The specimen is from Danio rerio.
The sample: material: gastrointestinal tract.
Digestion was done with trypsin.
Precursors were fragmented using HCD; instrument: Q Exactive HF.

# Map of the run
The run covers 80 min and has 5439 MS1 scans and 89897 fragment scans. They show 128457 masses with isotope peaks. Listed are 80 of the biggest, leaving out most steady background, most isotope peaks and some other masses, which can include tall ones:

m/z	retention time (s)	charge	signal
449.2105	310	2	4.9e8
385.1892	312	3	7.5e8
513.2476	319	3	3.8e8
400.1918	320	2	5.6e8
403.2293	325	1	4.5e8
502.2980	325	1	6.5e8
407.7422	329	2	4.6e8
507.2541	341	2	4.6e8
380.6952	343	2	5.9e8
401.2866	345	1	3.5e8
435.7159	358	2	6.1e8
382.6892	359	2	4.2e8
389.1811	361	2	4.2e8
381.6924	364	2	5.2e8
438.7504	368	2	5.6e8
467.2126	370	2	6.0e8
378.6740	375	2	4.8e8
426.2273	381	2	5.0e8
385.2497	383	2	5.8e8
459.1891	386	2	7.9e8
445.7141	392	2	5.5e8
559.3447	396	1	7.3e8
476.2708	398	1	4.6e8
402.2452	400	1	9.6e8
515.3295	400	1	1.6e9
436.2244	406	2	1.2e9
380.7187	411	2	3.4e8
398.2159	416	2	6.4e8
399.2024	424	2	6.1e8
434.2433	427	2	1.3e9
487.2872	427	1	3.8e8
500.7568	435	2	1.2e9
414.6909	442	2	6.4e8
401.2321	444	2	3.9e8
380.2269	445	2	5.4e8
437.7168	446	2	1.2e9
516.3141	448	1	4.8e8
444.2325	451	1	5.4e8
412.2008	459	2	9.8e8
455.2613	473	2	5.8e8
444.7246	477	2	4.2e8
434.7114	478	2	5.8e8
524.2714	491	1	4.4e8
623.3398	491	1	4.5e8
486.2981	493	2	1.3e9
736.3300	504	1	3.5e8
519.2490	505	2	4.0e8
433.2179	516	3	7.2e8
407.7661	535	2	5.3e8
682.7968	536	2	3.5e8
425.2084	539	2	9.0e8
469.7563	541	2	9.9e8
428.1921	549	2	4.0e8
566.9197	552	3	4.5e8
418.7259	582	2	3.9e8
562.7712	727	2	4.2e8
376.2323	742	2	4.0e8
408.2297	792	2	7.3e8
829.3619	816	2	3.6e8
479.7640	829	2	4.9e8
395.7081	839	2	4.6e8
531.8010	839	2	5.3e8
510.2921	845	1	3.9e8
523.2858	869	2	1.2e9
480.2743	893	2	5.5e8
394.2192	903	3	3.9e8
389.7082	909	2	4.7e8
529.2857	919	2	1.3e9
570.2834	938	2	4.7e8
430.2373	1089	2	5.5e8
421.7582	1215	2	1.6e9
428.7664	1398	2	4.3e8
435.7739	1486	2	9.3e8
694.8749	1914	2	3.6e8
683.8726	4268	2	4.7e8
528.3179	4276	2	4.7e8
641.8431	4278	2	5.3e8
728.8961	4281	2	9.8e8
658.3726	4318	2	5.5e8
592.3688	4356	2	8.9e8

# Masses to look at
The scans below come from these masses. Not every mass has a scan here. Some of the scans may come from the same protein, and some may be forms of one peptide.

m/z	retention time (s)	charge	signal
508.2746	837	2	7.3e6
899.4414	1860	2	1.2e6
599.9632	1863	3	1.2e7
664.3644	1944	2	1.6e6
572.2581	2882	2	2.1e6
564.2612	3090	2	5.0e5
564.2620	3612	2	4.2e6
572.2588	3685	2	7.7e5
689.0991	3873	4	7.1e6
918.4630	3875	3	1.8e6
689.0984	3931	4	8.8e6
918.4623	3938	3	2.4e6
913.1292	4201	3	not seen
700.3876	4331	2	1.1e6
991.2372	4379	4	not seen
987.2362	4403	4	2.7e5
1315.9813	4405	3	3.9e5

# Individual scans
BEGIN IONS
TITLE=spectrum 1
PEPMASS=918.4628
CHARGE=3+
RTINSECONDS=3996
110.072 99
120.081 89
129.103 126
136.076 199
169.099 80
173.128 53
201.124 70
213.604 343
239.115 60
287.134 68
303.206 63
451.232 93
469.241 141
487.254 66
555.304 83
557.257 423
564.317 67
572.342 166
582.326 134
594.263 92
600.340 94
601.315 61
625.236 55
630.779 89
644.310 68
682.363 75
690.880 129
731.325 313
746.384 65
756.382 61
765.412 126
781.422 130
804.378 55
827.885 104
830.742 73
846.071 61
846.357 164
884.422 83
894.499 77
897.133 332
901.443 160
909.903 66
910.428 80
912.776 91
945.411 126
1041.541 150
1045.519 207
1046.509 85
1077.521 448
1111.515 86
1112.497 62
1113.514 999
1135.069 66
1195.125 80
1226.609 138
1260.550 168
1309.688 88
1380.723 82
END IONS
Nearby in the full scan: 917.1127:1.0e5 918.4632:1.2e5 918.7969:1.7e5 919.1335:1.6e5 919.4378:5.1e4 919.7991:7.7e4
Hits: {"LSTGGALPDKLQQALM[+15.9949]PAVDHATC[+57.0215]SR": "high"}
From: Ela3l protein (ela3l, Q504D4)
Peak identities: 110.07 imm. H | 169.10 internal PA | 173.13 a(2) | 201.12 b(2) | 287.13 internal TGGA | 469.24 b(6)-H2O | 487.25 b(6) | 557.26 y(10)²⁺ | 572.34 a(7) | 582.33 b(7)-H2O | 594.26 y(5) | 600.34 b(7) | 630.78 y(11)²⁺ | 682.36 b(14)-NH3²⁺ | 690.88 b(14)²⁺ | 731.33 y(6) | 846.36 y(7) | 897.13 p-CH4SO³⁺ | 912.78 p-NH3³⁺ | 945.41 y(8) | 1077.52 y(19)²⁺ | 1113.51 y(10) | 1226.61 y(23)²⁺ | 1260.55 y(11) | 1309.69 b(13) | 1380.72 b(14)

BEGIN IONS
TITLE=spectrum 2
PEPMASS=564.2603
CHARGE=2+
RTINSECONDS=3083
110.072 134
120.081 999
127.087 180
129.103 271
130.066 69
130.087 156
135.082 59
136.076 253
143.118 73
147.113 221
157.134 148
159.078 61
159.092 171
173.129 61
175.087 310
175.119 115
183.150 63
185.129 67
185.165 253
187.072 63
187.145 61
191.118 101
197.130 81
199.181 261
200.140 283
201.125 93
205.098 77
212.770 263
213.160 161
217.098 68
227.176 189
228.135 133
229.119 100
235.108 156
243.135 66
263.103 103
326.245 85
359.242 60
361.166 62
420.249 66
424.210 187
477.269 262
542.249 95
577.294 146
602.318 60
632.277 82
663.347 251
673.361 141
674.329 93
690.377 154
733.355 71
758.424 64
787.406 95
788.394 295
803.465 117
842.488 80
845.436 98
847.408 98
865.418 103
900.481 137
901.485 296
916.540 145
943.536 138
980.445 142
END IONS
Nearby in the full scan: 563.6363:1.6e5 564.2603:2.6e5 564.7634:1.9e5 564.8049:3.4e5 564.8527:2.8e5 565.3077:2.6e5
Hits: {"FDW[+15.9949]WGSSVK": "high"}
From: Ela3l protein (ela3l, Q504D4)
Peak identities: 120.08 imm. F | 129.10 y(1)-H2O | 130.09 y(1)-NH3 | 147.11 y(1) | 159.09 imm. W | 235.11 a(2) | 263.10 b(2) | 420.25 y(4) | 424.21 y(7)-H2O²⁺ | 477.27 y(5) | 663.35 y(6) | 847.41 y(7)-H2O | 865.42 y(7) | 980.45 y(8)

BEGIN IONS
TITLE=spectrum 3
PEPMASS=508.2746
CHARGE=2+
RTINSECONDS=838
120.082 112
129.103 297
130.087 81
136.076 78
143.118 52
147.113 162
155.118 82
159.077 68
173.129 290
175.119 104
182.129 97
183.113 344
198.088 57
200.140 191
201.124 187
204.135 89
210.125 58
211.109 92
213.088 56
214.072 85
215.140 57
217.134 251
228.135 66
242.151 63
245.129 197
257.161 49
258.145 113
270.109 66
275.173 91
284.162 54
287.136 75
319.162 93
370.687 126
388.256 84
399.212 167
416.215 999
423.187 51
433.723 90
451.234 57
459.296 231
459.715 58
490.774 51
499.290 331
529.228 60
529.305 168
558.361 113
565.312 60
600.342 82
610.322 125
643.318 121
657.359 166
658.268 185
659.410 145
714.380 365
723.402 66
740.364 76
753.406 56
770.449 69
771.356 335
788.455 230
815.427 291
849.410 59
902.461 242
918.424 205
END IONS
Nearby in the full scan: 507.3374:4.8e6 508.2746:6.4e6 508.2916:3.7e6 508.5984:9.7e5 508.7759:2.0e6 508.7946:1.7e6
Hits: {"LSTGGALPD[+57.0215]K": "moderate"}
From: Ela3l protein (ela3l, Q504D4), if the peptide is right
Peak identities: 129.10 y(1)-H2O | 130.09 y(1)-NH3 | 147.11 y(1) | 159.08 internal TG | 173.13 a(2) | 183.11 b(2)-H2O | 201.12 b(2) | 242.15 internal GAL | 270.11 internal PD[+57.0215] | 284.16 b(3)-H2O | 287.14 internal TGGA | 319.16 y(2) | 399.21 y(8)-H2O²⁺ | 416.22 b(5) | 529.31 y(4) | 600.34 b(7) | 657.36 y(6) | 714.38 y(7) | 815.43 y(8) | 902.46 y(9)

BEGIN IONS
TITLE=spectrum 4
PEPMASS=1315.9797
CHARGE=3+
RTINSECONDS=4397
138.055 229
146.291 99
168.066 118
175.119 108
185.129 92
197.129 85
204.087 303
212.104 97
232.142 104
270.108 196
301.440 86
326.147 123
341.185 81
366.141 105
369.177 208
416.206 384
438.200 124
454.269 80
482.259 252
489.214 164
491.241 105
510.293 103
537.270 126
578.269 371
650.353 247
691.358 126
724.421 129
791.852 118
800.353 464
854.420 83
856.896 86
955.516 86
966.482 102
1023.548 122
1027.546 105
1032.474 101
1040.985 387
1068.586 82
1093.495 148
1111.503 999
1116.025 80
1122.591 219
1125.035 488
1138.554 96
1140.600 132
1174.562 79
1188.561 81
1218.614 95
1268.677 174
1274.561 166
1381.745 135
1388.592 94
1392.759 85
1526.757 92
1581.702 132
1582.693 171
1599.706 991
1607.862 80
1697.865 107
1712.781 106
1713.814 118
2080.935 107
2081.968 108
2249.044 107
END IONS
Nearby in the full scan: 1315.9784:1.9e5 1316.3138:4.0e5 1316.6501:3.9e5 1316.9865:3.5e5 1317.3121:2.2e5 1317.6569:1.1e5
Hits: {"LAEPVTLSDTIQLGC[+57.0215]VPAPGDVLPNNYPC[+57.0215]YISGW[+15.9949]GR": "moderate"}
From: Ela3l protein (ela3l, Q504D4), if the peptide is right
Peak identities: 175.12 y(1) | 185.13 b(2) | 197.13 internal PV | 212.10 internal PN | 232.14 y(2) | 270.11 internal PGD | 326.15 internal PNN | 369.18 internal PGDV | 416.21 y(3)-H2O | 438.20 internal PAPGD | 482.26 internal PGDVL | 489.21 internal PNNY | 491.24 y(4) | 510.29 b(5) | 537.27 internal PAPGDV | 578.27 y(5) | 691.36 y(6) | 724.42 b(7) | 791.85 y(13)-NH3²⁺ | 800.35 y(13)²⁺ | 854.42 y(7) | 856.90 y(14)²⁺ | 1027.55 b(10) | 1032.47 y(18)-NH3²⁺ | 1040.99 y(18)²⁺ | 1093.50 y(9)-H2O | 1111.50 y(9) | 1116.03 y(20)-H2O²⁺ | 1122.59 b(11)-H2O | 1125.04 y(20)²⁺ | 1140.60 b(11) | 1174.56 y(21)²⁺ | 1268.68 b(12) | 1274.56 y(10) | 1381.75 b(13) | 1388.59 y(11) | 1581.70 y(13)-H2O | 1582.69 y(13)-NH3 | 1599.71 y(13) | 1697.87 b(16) | 1712.78 y(14) | 2080.94 y(18) | 2249.04 y(20)

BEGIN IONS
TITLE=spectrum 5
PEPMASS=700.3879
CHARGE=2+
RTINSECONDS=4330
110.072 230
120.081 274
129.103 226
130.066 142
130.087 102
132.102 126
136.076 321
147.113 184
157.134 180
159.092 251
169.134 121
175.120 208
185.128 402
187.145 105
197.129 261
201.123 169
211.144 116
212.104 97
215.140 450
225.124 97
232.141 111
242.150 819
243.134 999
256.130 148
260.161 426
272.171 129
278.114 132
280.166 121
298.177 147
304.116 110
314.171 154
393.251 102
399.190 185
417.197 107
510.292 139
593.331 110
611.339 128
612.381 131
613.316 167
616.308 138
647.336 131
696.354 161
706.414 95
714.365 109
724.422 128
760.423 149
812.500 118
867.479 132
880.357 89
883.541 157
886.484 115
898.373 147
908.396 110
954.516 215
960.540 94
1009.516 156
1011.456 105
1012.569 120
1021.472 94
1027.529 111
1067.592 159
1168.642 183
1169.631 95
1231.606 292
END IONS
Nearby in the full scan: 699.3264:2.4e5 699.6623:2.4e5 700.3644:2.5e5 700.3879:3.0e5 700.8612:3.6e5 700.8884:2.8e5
Hits: {"LAEPVTLSDTIQL": "very high"}
From: Ela3l protein (ela3l, Q504D4)
Peak identities: 132.10 y(1) | 157.13 a(2) | 185.13 b(2) | 242.15 y(2)-H2O | 243.13 y(2)-NH3 | 260.16 y(2) | 280.17 internal PVT-H2O | 298.18 internal PVT | 304.12 internal SDT | 314.17 b(3) | 417.20 internal TLSD | 510.29 b(5) | 593.33 b(6)-H2O | 611.34 b(6) | 613.32 internal PVTLSD | 706.41 b(7)-H2O | 724.42 b(7) | 1009.52 b(10)-H2O | 1027.53 b(10)

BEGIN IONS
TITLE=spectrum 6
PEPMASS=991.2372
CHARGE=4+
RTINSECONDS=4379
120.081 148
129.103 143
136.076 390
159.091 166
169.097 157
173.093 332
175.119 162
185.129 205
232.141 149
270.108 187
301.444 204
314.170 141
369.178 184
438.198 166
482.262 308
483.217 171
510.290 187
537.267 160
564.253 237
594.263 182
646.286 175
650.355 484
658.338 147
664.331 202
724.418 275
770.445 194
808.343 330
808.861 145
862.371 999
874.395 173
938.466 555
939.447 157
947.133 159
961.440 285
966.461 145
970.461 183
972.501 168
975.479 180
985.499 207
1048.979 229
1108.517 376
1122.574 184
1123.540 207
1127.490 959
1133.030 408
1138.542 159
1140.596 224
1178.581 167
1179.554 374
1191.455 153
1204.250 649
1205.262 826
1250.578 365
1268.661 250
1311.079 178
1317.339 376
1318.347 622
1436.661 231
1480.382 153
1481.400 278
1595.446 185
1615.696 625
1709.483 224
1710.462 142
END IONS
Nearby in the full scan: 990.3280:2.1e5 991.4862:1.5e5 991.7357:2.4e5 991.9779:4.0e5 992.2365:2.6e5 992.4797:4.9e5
Hits: {"LAEPVTLSDTIQLGC[+57.0215]VPAPGDVLPNNYPC[+57.0215]YISGW[+31.9898]GR": "low"}
From: Ela3l protein (ela3l, Q504D4), if the peptide is right
Peak identities: 136.08 imm. Y | 159.09 imm. W | 175.12 y(1) | 185.13 b(2) | 232.14 y(2) | 270.11 internal PGD | 314.17 b(3) | 369.18 internal PGDV | 438.20 internal PAPGD | 482.26 internal PGDVL | 510.29 b(5) | 537.27 internal PAPGDV | 564.25 y(9)²⁺ | 594.26 y(5) | 724.42 b(7) | 808.34 y(13)²⁺ | 1048.98 y(18)²⁺ | 1127.49 y(9) | 1133.03 y(20)²⁺ | 1140.60 b(11) | 1268.66 b(12) | 1615.70 y(13)

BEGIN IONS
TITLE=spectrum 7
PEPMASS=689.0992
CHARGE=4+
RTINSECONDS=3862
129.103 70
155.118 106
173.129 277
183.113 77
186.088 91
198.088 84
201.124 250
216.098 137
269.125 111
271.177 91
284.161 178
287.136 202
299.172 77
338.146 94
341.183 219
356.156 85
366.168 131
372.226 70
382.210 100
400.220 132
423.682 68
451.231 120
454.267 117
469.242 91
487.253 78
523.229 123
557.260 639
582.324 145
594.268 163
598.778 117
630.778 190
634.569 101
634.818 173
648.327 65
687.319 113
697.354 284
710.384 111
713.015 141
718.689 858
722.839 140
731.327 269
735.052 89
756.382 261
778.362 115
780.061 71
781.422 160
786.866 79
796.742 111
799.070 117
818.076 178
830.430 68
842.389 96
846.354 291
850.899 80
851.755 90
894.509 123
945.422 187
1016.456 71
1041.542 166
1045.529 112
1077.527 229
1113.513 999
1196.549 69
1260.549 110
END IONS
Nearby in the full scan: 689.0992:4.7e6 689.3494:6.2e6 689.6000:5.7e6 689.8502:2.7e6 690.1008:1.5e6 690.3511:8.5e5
The same neutral mass as scan 1, in a different charge state, but 2 min earlier. The peaks in common include scan 1's y(6), y(7), y(8), y(10), y(10)²⁺, y(11), y(11)²⁺ and y(19)²⁺.
Hits: {"LSTGGALPDKLQQALM[+15.9949]PAVDHATC[+57.0215]SR": "very high"}
From: Ela3l protein (ela3l, Q504D4)
Peak identities: 173.13 a(2) | 183.11 b(2)-H2O | 186.09 internal GGA | 198.09 internal TGG-H2O | 201.12 b(2) | 216.10 internal TGG | 284.16 b(3)-H2O | 287.14 internal TGGA | 299.17 internal GGAL | 341.18 b(4)-H2O | 366.17 y(6)²⁺ | 423.68 y(7)²⁺ | 454.27 internal LPDK | 469.24 b(6)-H2O | 487.25 b(6) | 523.23 y(4) | 557.26 y(10)²⁺ | 582.32 b(7)-H2O | 594.27 y(5) | 598.78 y(11)-CH4SO²⁺ | 630.78 y(11)²⁺ | 687.32 y(12)²⁺ | 710.38 internal PDKLQQ | 718.69 y(19)³⁺ | 722.84 y(13)²⁺ | 731.33 y(6) | 756.38 y(20)³⁺ | 778.36 y(14)-NH3²⁺ | 780.06 y(21)³⁺ | 786.87 y(14)²⁺ | 799.07 y(22)³⁺ | 818.08 y(23)³⁺ | 842.39 y(15)-NH3²⁺ | 846.35 y(7) | 850.90 y(15)²⁺ | 851.76 y(24)³⁺ | 945.42 y(8) | 1016.46 y(9) | 1045.53 y(19)-CH4SO²⁺ | 1077.53 y(19)²⁺ | 1113.51 y(10) | 1196.55 y(11)-CH4SO | 1260.55 y(11)

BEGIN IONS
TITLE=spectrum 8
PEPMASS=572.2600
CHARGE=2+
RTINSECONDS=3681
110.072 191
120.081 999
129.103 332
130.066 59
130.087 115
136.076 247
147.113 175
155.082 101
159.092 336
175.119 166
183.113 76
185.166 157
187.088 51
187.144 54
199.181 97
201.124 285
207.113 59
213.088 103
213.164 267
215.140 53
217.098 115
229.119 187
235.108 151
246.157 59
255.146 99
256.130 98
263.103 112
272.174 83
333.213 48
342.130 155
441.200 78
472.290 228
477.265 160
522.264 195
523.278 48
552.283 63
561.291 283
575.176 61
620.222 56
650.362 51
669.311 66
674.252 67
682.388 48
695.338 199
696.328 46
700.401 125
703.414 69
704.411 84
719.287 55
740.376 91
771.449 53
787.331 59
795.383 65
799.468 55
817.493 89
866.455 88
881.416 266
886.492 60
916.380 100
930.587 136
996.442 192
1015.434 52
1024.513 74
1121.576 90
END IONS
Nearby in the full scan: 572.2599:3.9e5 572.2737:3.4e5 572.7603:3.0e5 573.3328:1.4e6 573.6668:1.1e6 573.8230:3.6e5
Against scan 2, the neutral mass is about 16.00 Da heavier. Recurring here: scan 2's b(2), y(1) and y(5). Moved by the same mass: scan 2's y(7) to 881.42, y(8) to 996.44.
Hits: {"FDWW[+31.9898]GSSVK": "high"}
From: Ela3l protein (ela3l, Q504D4)
Peak identities: 120.08 imm. F | 129.10 y(1)-H2O | 130.09 y(1)-NH3 | 147.11 y(1) | 159.09 imm. W | 235.11 a(2) | 263.10 b(2) | 333.21 y(3) | 477.27 y(5) | 695.34 y(6) | 881.42 y(7) | 996.44 y(8)

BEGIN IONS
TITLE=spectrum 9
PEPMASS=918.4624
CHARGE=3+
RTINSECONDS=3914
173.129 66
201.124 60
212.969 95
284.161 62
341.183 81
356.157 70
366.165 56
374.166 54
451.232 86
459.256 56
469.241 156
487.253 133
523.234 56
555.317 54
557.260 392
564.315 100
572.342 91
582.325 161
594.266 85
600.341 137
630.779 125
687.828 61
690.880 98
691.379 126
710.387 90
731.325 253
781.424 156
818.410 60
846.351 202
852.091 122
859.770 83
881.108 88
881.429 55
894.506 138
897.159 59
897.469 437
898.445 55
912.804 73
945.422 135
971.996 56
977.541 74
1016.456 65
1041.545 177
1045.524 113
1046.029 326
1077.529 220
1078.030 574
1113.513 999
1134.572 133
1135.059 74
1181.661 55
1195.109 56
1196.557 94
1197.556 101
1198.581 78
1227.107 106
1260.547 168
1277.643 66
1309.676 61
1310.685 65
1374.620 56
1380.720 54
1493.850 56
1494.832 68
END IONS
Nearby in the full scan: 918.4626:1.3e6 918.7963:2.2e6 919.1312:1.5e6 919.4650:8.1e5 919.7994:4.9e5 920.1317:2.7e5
The same precursor as scan 1. The peaks in common include that scan's y(6), y(7), y(8), y(10), y(10)²⁺, y(11), y(11)²⁺ and y(19)²⁺.
Hits: {"LSTGGALPDKLQQALM[+15.9949]PAVDHATC[+57.0215]SR": "very high"}
From: Ela3l protein (ela3l, Q504D4)
Peak identities: 173.13 a(2) | 201.12 b(2) | 284.16 b(3)-H2O | 341.18 b(4)-H2O | 366.17 y(6)²⁺ | 459.26 a(6) | 469.24 b(6)-H2O | 487.25 b(6) | 523.23 y(4) | 557.26 y(10)²⁺ | 572.34 a(7) | 582.33 b(7)-H2O | 594.27 y(5) | 600.34 b(7) | 630.78 y(11)²⁺ | 690.88 b(14)²⁺ | 691.38 b(14)²⁺ 13C | 710.39 internal PDKLQQ | 731.33 y(6) | 846.35 y(7) | 898.45 y(16)-H2O²⁺ | 945.42 y(8) | 1016.46 y(9) | 1045.52 y(19)-CH4SO²⁺ | 1077.53 y(19)²⁺ | 1113.51 y(10) | 1181.66 b(12) | 1196.56 y(11)-CH4SO | 1197.56 y(11)-CH4SO 13C | 1260.55 y(11) | 1493.85 b(15)

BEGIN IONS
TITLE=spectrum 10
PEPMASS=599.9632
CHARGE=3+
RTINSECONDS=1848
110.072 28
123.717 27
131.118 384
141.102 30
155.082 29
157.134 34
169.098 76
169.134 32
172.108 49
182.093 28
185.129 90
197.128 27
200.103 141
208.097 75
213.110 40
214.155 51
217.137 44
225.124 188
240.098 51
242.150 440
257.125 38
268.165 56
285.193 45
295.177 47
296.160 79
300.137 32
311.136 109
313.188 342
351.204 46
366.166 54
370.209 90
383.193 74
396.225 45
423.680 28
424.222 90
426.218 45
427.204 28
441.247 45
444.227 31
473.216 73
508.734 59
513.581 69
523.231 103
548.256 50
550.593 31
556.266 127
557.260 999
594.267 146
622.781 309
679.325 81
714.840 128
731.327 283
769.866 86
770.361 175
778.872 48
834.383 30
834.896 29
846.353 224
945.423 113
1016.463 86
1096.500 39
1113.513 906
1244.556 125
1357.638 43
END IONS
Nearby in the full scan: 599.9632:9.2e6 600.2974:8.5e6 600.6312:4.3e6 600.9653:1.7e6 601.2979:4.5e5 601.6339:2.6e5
Against scan 9, the neutral mass is about 955.50 Da lighter. The peaks in common include that scan's y(5), y(6), y(6)²⁺, y(7), y(8), y(9), y(10) and y(10)²⁺.
Hits: {"LQQALMPAVDHATC[+57.0215]SR": "very high"}
From: Ela3l protein (ela3l, Q504D4)
Peak identities: 110.07 imm. H | 141.10 internal PA-CO | 157.13 internal AL-CO | 169.10 internal PA | 172.11 internal QA-CO | 185.13 internal AL | 200.10 internal QA | 214.16 a(2) | 225.12 b(2)-NH3 | 242.15 b(2) | 257.13 internal QQ | 268.17 internal PAV | 300.14 internal MPA | 313.19 internal QAL | 366.17 y(6)²⁺ | 370.21 b(3) | 383.19 internal PAVD | 423.68 y(7)²⁺ | 424.22 b(4)-NH3 | 441.25 b(4) | 444.23 internal QALM | 473.22 y(8)²⁺ | 508.73 y(9)²⁺ | 523.23 y(4) | 548.26 y(10)-H2O²⁺ | 557.26 y(10)²⁺ | 594.27 y(5) | 622.78 y(11)²⁺ | 679.33 y(12)²⁺ | 714.84 y(13)²⁺ | 731.33 y(6) | 769.87 y(14)-H2O²⁺ | 770.36 y(14)-NH3²⁺ | 778.87 y(14)²⁺ | 834.38 y(15)-NH3²⁺ | 846.35 y(7) | 945.42 y(8) | 1016.46 y(9) | 1113.51 y(10) | 1244.56 y(11) | 1357.64 y(12)

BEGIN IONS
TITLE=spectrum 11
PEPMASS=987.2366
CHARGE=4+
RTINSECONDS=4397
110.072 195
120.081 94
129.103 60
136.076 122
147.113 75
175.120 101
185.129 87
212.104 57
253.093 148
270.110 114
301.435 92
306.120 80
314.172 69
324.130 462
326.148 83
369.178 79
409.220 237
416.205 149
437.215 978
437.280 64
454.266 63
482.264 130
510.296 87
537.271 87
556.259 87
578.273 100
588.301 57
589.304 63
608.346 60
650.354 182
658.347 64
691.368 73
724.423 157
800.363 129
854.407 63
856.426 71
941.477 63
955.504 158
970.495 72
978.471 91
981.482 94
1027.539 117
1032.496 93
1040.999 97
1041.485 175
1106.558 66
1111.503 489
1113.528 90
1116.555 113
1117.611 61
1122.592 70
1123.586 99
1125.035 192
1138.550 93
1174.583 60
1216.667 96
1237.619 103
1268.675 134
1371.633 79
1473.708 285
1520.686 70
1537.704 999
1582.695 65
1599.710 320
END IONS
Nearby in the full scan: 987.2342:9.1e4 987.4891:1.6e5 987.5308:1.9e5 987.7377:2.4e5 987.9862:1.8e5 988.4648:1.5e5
Hits: {"LAEPVTLSDTIQLGC[+57.0215]VPAPGDVLPNNYPC[+57.0215]YISGW[+15.9949]GR": "very low"}
From: Ela3l protein (ela3l, Q504D4), if the peptide is right
Peak identities: 136.08 imm. Y | 175.12 y(1) | 185.13 b(2) | 270.11 internal PGD | 314.17 b(3) | 326.15 internal PNN | 369.18 internal PGDV | 416.21 y(3)-H2O | 482.26 internal PGDVL | 510.30 b(5) | 537.27 internal PAPGDV | 556.26 y(9)²⁺ | 578.27 y(5) | 691.37 y(6) | 724.42 b(7) | 800.36 y(13)²⁺ | 854.41 y(7) | 1027.54 b(10) | 1041.00 y(18)²⁺ | 1111.50 y(9) | 1122.59 b(11)-H2O | 1125.04 y(20)²⁺ | 1174.58 y(21)²⁺ | 1268.68 b(12) | 1582.70 y(13)-NH3 | 1599.71 y(13)

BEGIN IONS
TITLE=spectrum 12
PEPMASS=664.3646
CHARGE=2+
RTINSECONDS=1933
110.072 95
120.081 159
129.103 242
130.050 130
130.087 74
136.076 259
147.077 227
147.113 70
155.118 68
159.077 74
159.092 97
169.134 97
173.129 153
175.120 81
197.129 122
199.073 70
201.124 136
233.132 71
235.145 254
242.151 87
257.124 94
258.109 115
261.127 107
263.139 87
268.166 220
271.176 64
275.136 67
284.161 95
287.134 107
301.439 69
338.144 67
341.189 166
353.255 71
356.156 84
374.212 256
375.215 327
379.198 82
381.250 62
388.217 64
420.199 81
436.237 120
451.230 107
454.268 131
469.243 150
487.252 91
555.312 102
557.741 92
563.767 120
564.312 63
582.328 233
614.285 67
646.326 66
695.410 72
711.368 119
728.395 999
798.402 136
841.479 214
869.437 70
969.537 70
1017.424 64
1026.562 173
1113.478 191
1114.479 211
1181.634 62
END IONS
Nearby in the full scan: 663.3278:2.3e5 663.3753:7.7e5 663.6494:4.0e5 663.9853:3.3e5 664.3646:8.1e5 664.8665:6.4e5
Hits: {"LSTGGALPDKLQQ": "very high"}
From: Ela3l protein (ela3l, Q504D4)
Peak identities: 130.05 y(1)-NH3 | 147.08 y(1) | 159.08 internal TG | 173.13 a(2) | 201.12 b(2) | 242.15 internal LQ | 257.12 y(2)-H2O | 258.11 y(2)-NH3 | 275.14 y(2) | 284.16 b(3)-H2O | 287.13 internal TGGA | 388.22 y(3) | 454.27 internal LPDK | 469.24 b(6)-H2O | 487.25 b(6) | 564.31 y(11)²⁺ | 582.33 b(7)-H2O | 711.37 y(6)-NH3 | 728.40 y(6) | 841.48 y(7) | 969.54 y(9) | 1026.56 y(10)

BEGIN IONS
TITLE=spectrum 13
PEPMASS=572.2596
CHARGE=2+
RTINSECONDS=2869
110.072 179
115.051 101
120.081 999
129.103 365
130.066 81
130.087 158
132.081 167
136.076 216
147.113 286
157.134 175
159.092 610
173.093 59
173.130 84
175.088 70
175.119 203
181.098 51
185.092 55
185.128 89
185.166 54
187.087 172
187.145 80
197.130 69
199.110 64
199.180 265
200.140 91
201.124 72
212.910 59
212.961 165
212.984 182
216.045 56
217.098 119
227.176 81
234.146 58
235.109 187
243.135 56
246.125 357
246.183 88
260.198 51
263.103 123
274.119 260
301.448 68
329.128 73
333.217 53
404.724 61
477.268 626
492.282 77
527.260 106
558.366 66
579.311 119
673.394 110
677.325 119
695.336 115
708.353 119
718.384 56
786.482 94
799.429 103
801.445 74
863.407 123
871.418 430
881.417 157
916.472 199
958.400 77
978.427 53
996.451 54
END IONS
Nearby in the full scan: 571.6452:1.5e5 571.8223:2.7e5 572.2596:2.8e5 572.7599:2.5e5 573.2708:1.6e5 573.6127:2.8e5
The same precursor as scan 8, but 14 min earlier. The peaks in common include scan 8's b(2), y(1), y(3), y(5), y(6), y(7) and y(8).
Hits: {"FDWW[+31.9898]GSSVK": "high"}
From: Ela3l protein (ela3l, Q504D4)
Peak identities: 120.08 imm. F | 129.10 y(1)-H2O | 130.09 y(1)-NH3 | 147.11 y(1) | 159.09 imm. W | 235.11 a(2) | 246.18 y(2) | 263.10 b(2) | 333.22 y(3) | 477.27 y(5) | 677.33 y(6)-H2O | 695.34 y(6) | 863.41 y(7)-H2O | 881.42 y(7) | 978.43 y(8)-H2O | 996.45 y(8)

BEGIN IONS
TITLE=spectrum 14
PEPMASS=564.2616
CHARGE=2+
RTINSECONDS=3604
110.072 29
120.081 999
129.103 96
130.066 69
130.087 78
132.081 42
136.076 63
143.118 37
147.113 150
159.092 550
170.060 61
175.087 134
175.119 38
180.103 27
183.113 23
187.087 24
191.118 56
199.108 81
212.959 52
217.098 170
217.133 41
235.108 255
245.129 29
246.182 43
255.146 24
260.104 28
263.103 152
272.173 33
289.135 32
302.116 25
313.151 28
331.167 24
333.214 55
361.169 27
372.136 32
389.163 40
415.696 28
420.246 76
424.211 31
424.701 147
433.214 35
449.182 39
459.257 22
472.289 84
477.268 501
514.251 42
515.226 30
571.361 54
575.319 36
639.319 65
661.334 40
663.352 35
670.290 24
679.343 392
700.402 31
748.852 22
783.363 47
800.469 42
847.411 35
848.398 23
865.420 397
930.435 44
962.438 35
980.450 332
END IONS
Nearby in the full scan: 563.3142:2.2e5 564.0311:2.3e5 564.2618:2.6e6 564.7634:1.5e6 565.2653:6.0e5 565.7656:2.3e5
The same precursor as scan 2, but 9 min later. A modification may sit on another residue here, which would move the fragments between the two sites. Shared peaks include scan 2's b(2), y(1), y(4), y(5), y(7) and y(8).
Hits: {"FDWW[+15.9949]GSSVK": "moderate"}
From: Ela3l protein (ela3l, Q504D4), if the peptide is right
Peak identities: 120.08 imm. F | 129.10 y(1)-H2O | 130.09 y(1)-NH3 | 147.11 y(1) | 159.09 imm. W | 235.11 a(2) | 246.18 y(2) | 260.10 internal W[+15.9949]G | 263.10 b(2) | 302.12 internal DW | 331.17 y(6)-H2O²⁺ | 333.21 y(3) | 361.17 internal WW[+15.9949]-CO | 389.16 internal WW[+15.9949] | 420.25 y(4) | 424.21 y(7)-H2O²⁺ | 424.70 y(7)-NH3²⁺ | 433.21 y(7)²⁺ | 449.18 b(3) | 459.26 y(5)-H2O | 477.27 y(5) | 661.33 y(6)-H2O | 679.34 y(6) | 847.41 y(7)-H2O | 848.40 y(7)-NH3 | 865.42 y(7) | 962.44 y(8)-H2O | 980.45 y(8)

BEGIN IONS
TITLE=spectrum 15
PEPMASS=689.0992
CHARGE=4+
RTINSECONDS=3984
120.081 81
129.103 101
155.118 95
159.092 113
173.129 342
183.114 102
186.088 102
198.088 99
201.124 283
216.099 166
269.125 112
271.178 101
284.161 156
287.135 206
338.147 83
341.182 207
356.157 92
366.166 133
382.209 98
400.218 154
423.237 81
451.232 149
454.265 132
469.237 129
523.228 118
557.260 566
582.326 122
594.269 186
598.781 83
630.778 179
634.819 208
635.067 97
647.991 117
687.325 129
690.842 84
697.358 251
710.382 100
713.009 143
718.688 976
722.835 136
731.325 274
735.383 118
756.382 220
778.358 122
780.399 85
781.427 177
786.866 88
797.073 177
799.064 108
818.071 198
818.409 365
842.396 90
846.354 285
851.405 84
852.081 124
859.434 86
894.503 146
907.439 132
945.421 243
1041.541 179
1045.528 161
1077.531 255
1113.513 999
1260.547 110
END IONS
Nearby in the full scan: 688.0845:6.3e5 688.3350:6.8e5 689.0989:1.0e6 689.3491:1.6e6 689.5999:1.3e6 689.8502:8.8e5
Same precursor as scan 7, but 2 min later. The peaks in common include scan 7's y(12)²⁺, y(13)²⁺, y(14)²⁺, y(19)²⁺, y(19)³⁺, y(20)³⁺, y(22)³⁺ and y(23)³⁺.
Hits: {"LSTGGALPDKLQQALM[+15.9949]PAVDHATC[+57.0215]SR": "very high"}
From: Ela3l protein (ela3l, Q504D4)
Peak identities: 173.13 a(2) | 183.11 b(2)-H2O | 186.09 internal GGA | 198.09 internal TGG-H2O | 201.12 b(2) | 216.10 internal TGG | 284.16 b(3)-H2O | 287.14 internal TGGA | 341.18 b(4)-H2O | 366.17 y(6)²⁺ | 454.27 internal LPDK | 469.24 b(6)-H2O | 523.23 y(4) | 557.26 y(10)²⁺ | 582.33 b(7)-H2O | 594.27 y(5) | 598.78 y(11)-CH4SO²⁺ | 630.78 y(11)²⁺ | 647.99 y(17)³⁺ | 687.33 y(12)²⁺ | 690.84 y(13)-CH4SO²⁺ | 710.38 internal PDKLQQ | 718.69 y(19)³⁺ | 722.84 y(13)²⁺ | 731.33 y(6) | 756.38 y(20)³⁺ | 778.36 y(14)-NH3²⁺ | 786.87 y(14)²⁺ | 799.06 y(22)³⁺ | 818.07 y(23)³⁺ | 818.41 y(23)³⁺ 13C | 846.35 y(7) | 907.44 y(16)²⁺ | 945.42 y(8) | 1045.53 y(19)-CH4SO²⁺ | 1077.53 y(19)²⁺ | 1113.51 y(10) | 1260.55 y(11)

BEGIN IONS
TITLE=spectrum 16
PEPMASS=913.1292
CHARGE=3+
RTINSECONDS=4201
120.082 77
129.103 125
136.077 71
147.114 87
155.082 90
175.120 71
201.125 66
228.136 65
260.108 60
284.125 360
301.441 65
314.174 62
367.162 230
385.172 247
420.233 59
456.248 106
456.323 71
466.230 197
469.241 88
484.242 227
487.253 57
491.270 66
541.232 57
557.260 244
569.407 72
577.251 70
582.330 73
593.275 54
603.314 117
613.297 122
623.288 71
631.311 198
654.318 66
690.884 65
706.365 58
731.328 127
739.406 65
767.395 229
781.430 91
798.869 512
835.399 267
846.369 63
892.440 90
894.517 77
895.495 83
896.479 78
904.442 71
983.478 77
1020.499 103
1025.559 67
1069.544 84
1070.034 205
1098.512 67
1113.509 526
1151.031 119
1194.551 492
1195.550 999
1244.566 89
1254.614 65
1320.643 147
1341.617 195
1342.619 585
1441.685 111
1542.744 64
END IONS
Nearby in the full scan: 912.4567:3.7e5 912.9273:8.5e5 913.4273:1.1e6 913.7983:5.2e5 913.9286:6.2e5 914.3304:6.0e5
Against scan 9, the neutral mass is about 16.00 Da lighter. Shared peaks include that scan's b(2), b(6), b(14)²⁺, y(6), y(7), y(10) and y(10)²⁺. Shifted by that mass, divided by the ion's charge: scan 9's y(11) to 1244.57, y(19)²⁺ to 1069.54.
Hits: {"LSTGGALPDKLQQALMPAVDHATC[+57.0215]SR": "high"}
From: Ela3l protein (ela3l, Q504D4)
Peak identities: 175.12 y(1) | 201.13 b(2) | 469.24 b(6)-H2O | 487.25 b(6) | 557.26 y(10)²⁺ | 577.25 y(5)-NH3 | 582.33 b(7)-H2O | 690.88 b(14)²⁺ | 731.33 y(6) | 846.37 y(7) | 1069.54 y(19)²⁺ | 1113.51 y(10) | 1244.57 y(11)

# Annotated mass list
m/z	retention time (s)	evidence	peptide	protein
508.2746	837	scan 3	LSTGGALPD[+57.0215]K (uncertain)	ela3l, if the peptide is right
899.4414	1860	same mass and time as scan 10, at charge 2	LQQALMPAVDHATC[+57.0215]SR	ela3l
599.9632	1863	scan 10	LQQALMPAVDHATC[+57.0215]SR	ela3l
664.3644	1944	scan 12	LSTGGALPDKLQQ	ela3l
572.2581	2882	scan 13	FDWW[+31.9898]GSSVK	ela3l
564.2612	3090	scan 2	FDW[+15.9949]WGSSVK	ela3l
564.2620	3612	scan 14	FDWW[+15.9949]GSSVK (uncertain)	ela3l, if the peptide is right
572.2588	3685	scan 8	FDWW[+31.9898]GSSVK	ela3l
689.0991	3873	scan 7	LSTGGALPDKLQQALM[+15.9949]PAVDHATC[+57.0215]SR	ela3l
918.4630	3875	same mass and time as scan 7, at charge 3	LSTGGALPDKLQQALM[+15.9949]PAVDHATC[+57.0215]SR	ela3l
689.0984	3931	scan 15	LSTGGALPDKLQQALM[+15.9949]PAVDHATC[+57.0215]SR	ela3l
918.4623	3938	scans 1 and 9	LSTGGALPDKLQQALM[+15.9949]PAVDHATC[+57.0215]SR	ela3l
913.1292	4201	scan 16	LSTGGALPDKLQQALMPAVDHATC[+57.0215]SR	ela3l
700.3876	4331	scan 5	LAEPVTLSDTIQL	ela3l
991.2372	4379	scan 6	LAEPVTLSDTIQLGC[+57.0215]VPAPGDVLPNNYPC[+57.0215]YISGW[+31.9898]GR (only a guess)	ela3l, if the peptide is right
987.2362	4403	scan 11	LAEPVTLSDTIQLGC[+57.0215]VPAPGDVLPNNYPC[+57.0215]YISGW[+15.9949]GR (only a guess)	ela3l, if the peptide is right
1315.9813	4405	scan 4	LAEPVTLSDTIQLGC[+57.0215]VPAPGDVLPNNYPC[+57.0215]YISGW[+15.9949]GR (uncertain)	ela3l, if the peptide is right

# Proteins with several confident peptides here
- Scans 1, 2, 5, 7, 8, 9, 10, 12, 13, 15 and 16: 5 peptides of Ela3l protein (ela3l, Q504D4). These scans cover residues 59-71 and 95-129 of its 201 residues. Scans 3, 4, 6, 11 and 14 may belong here too.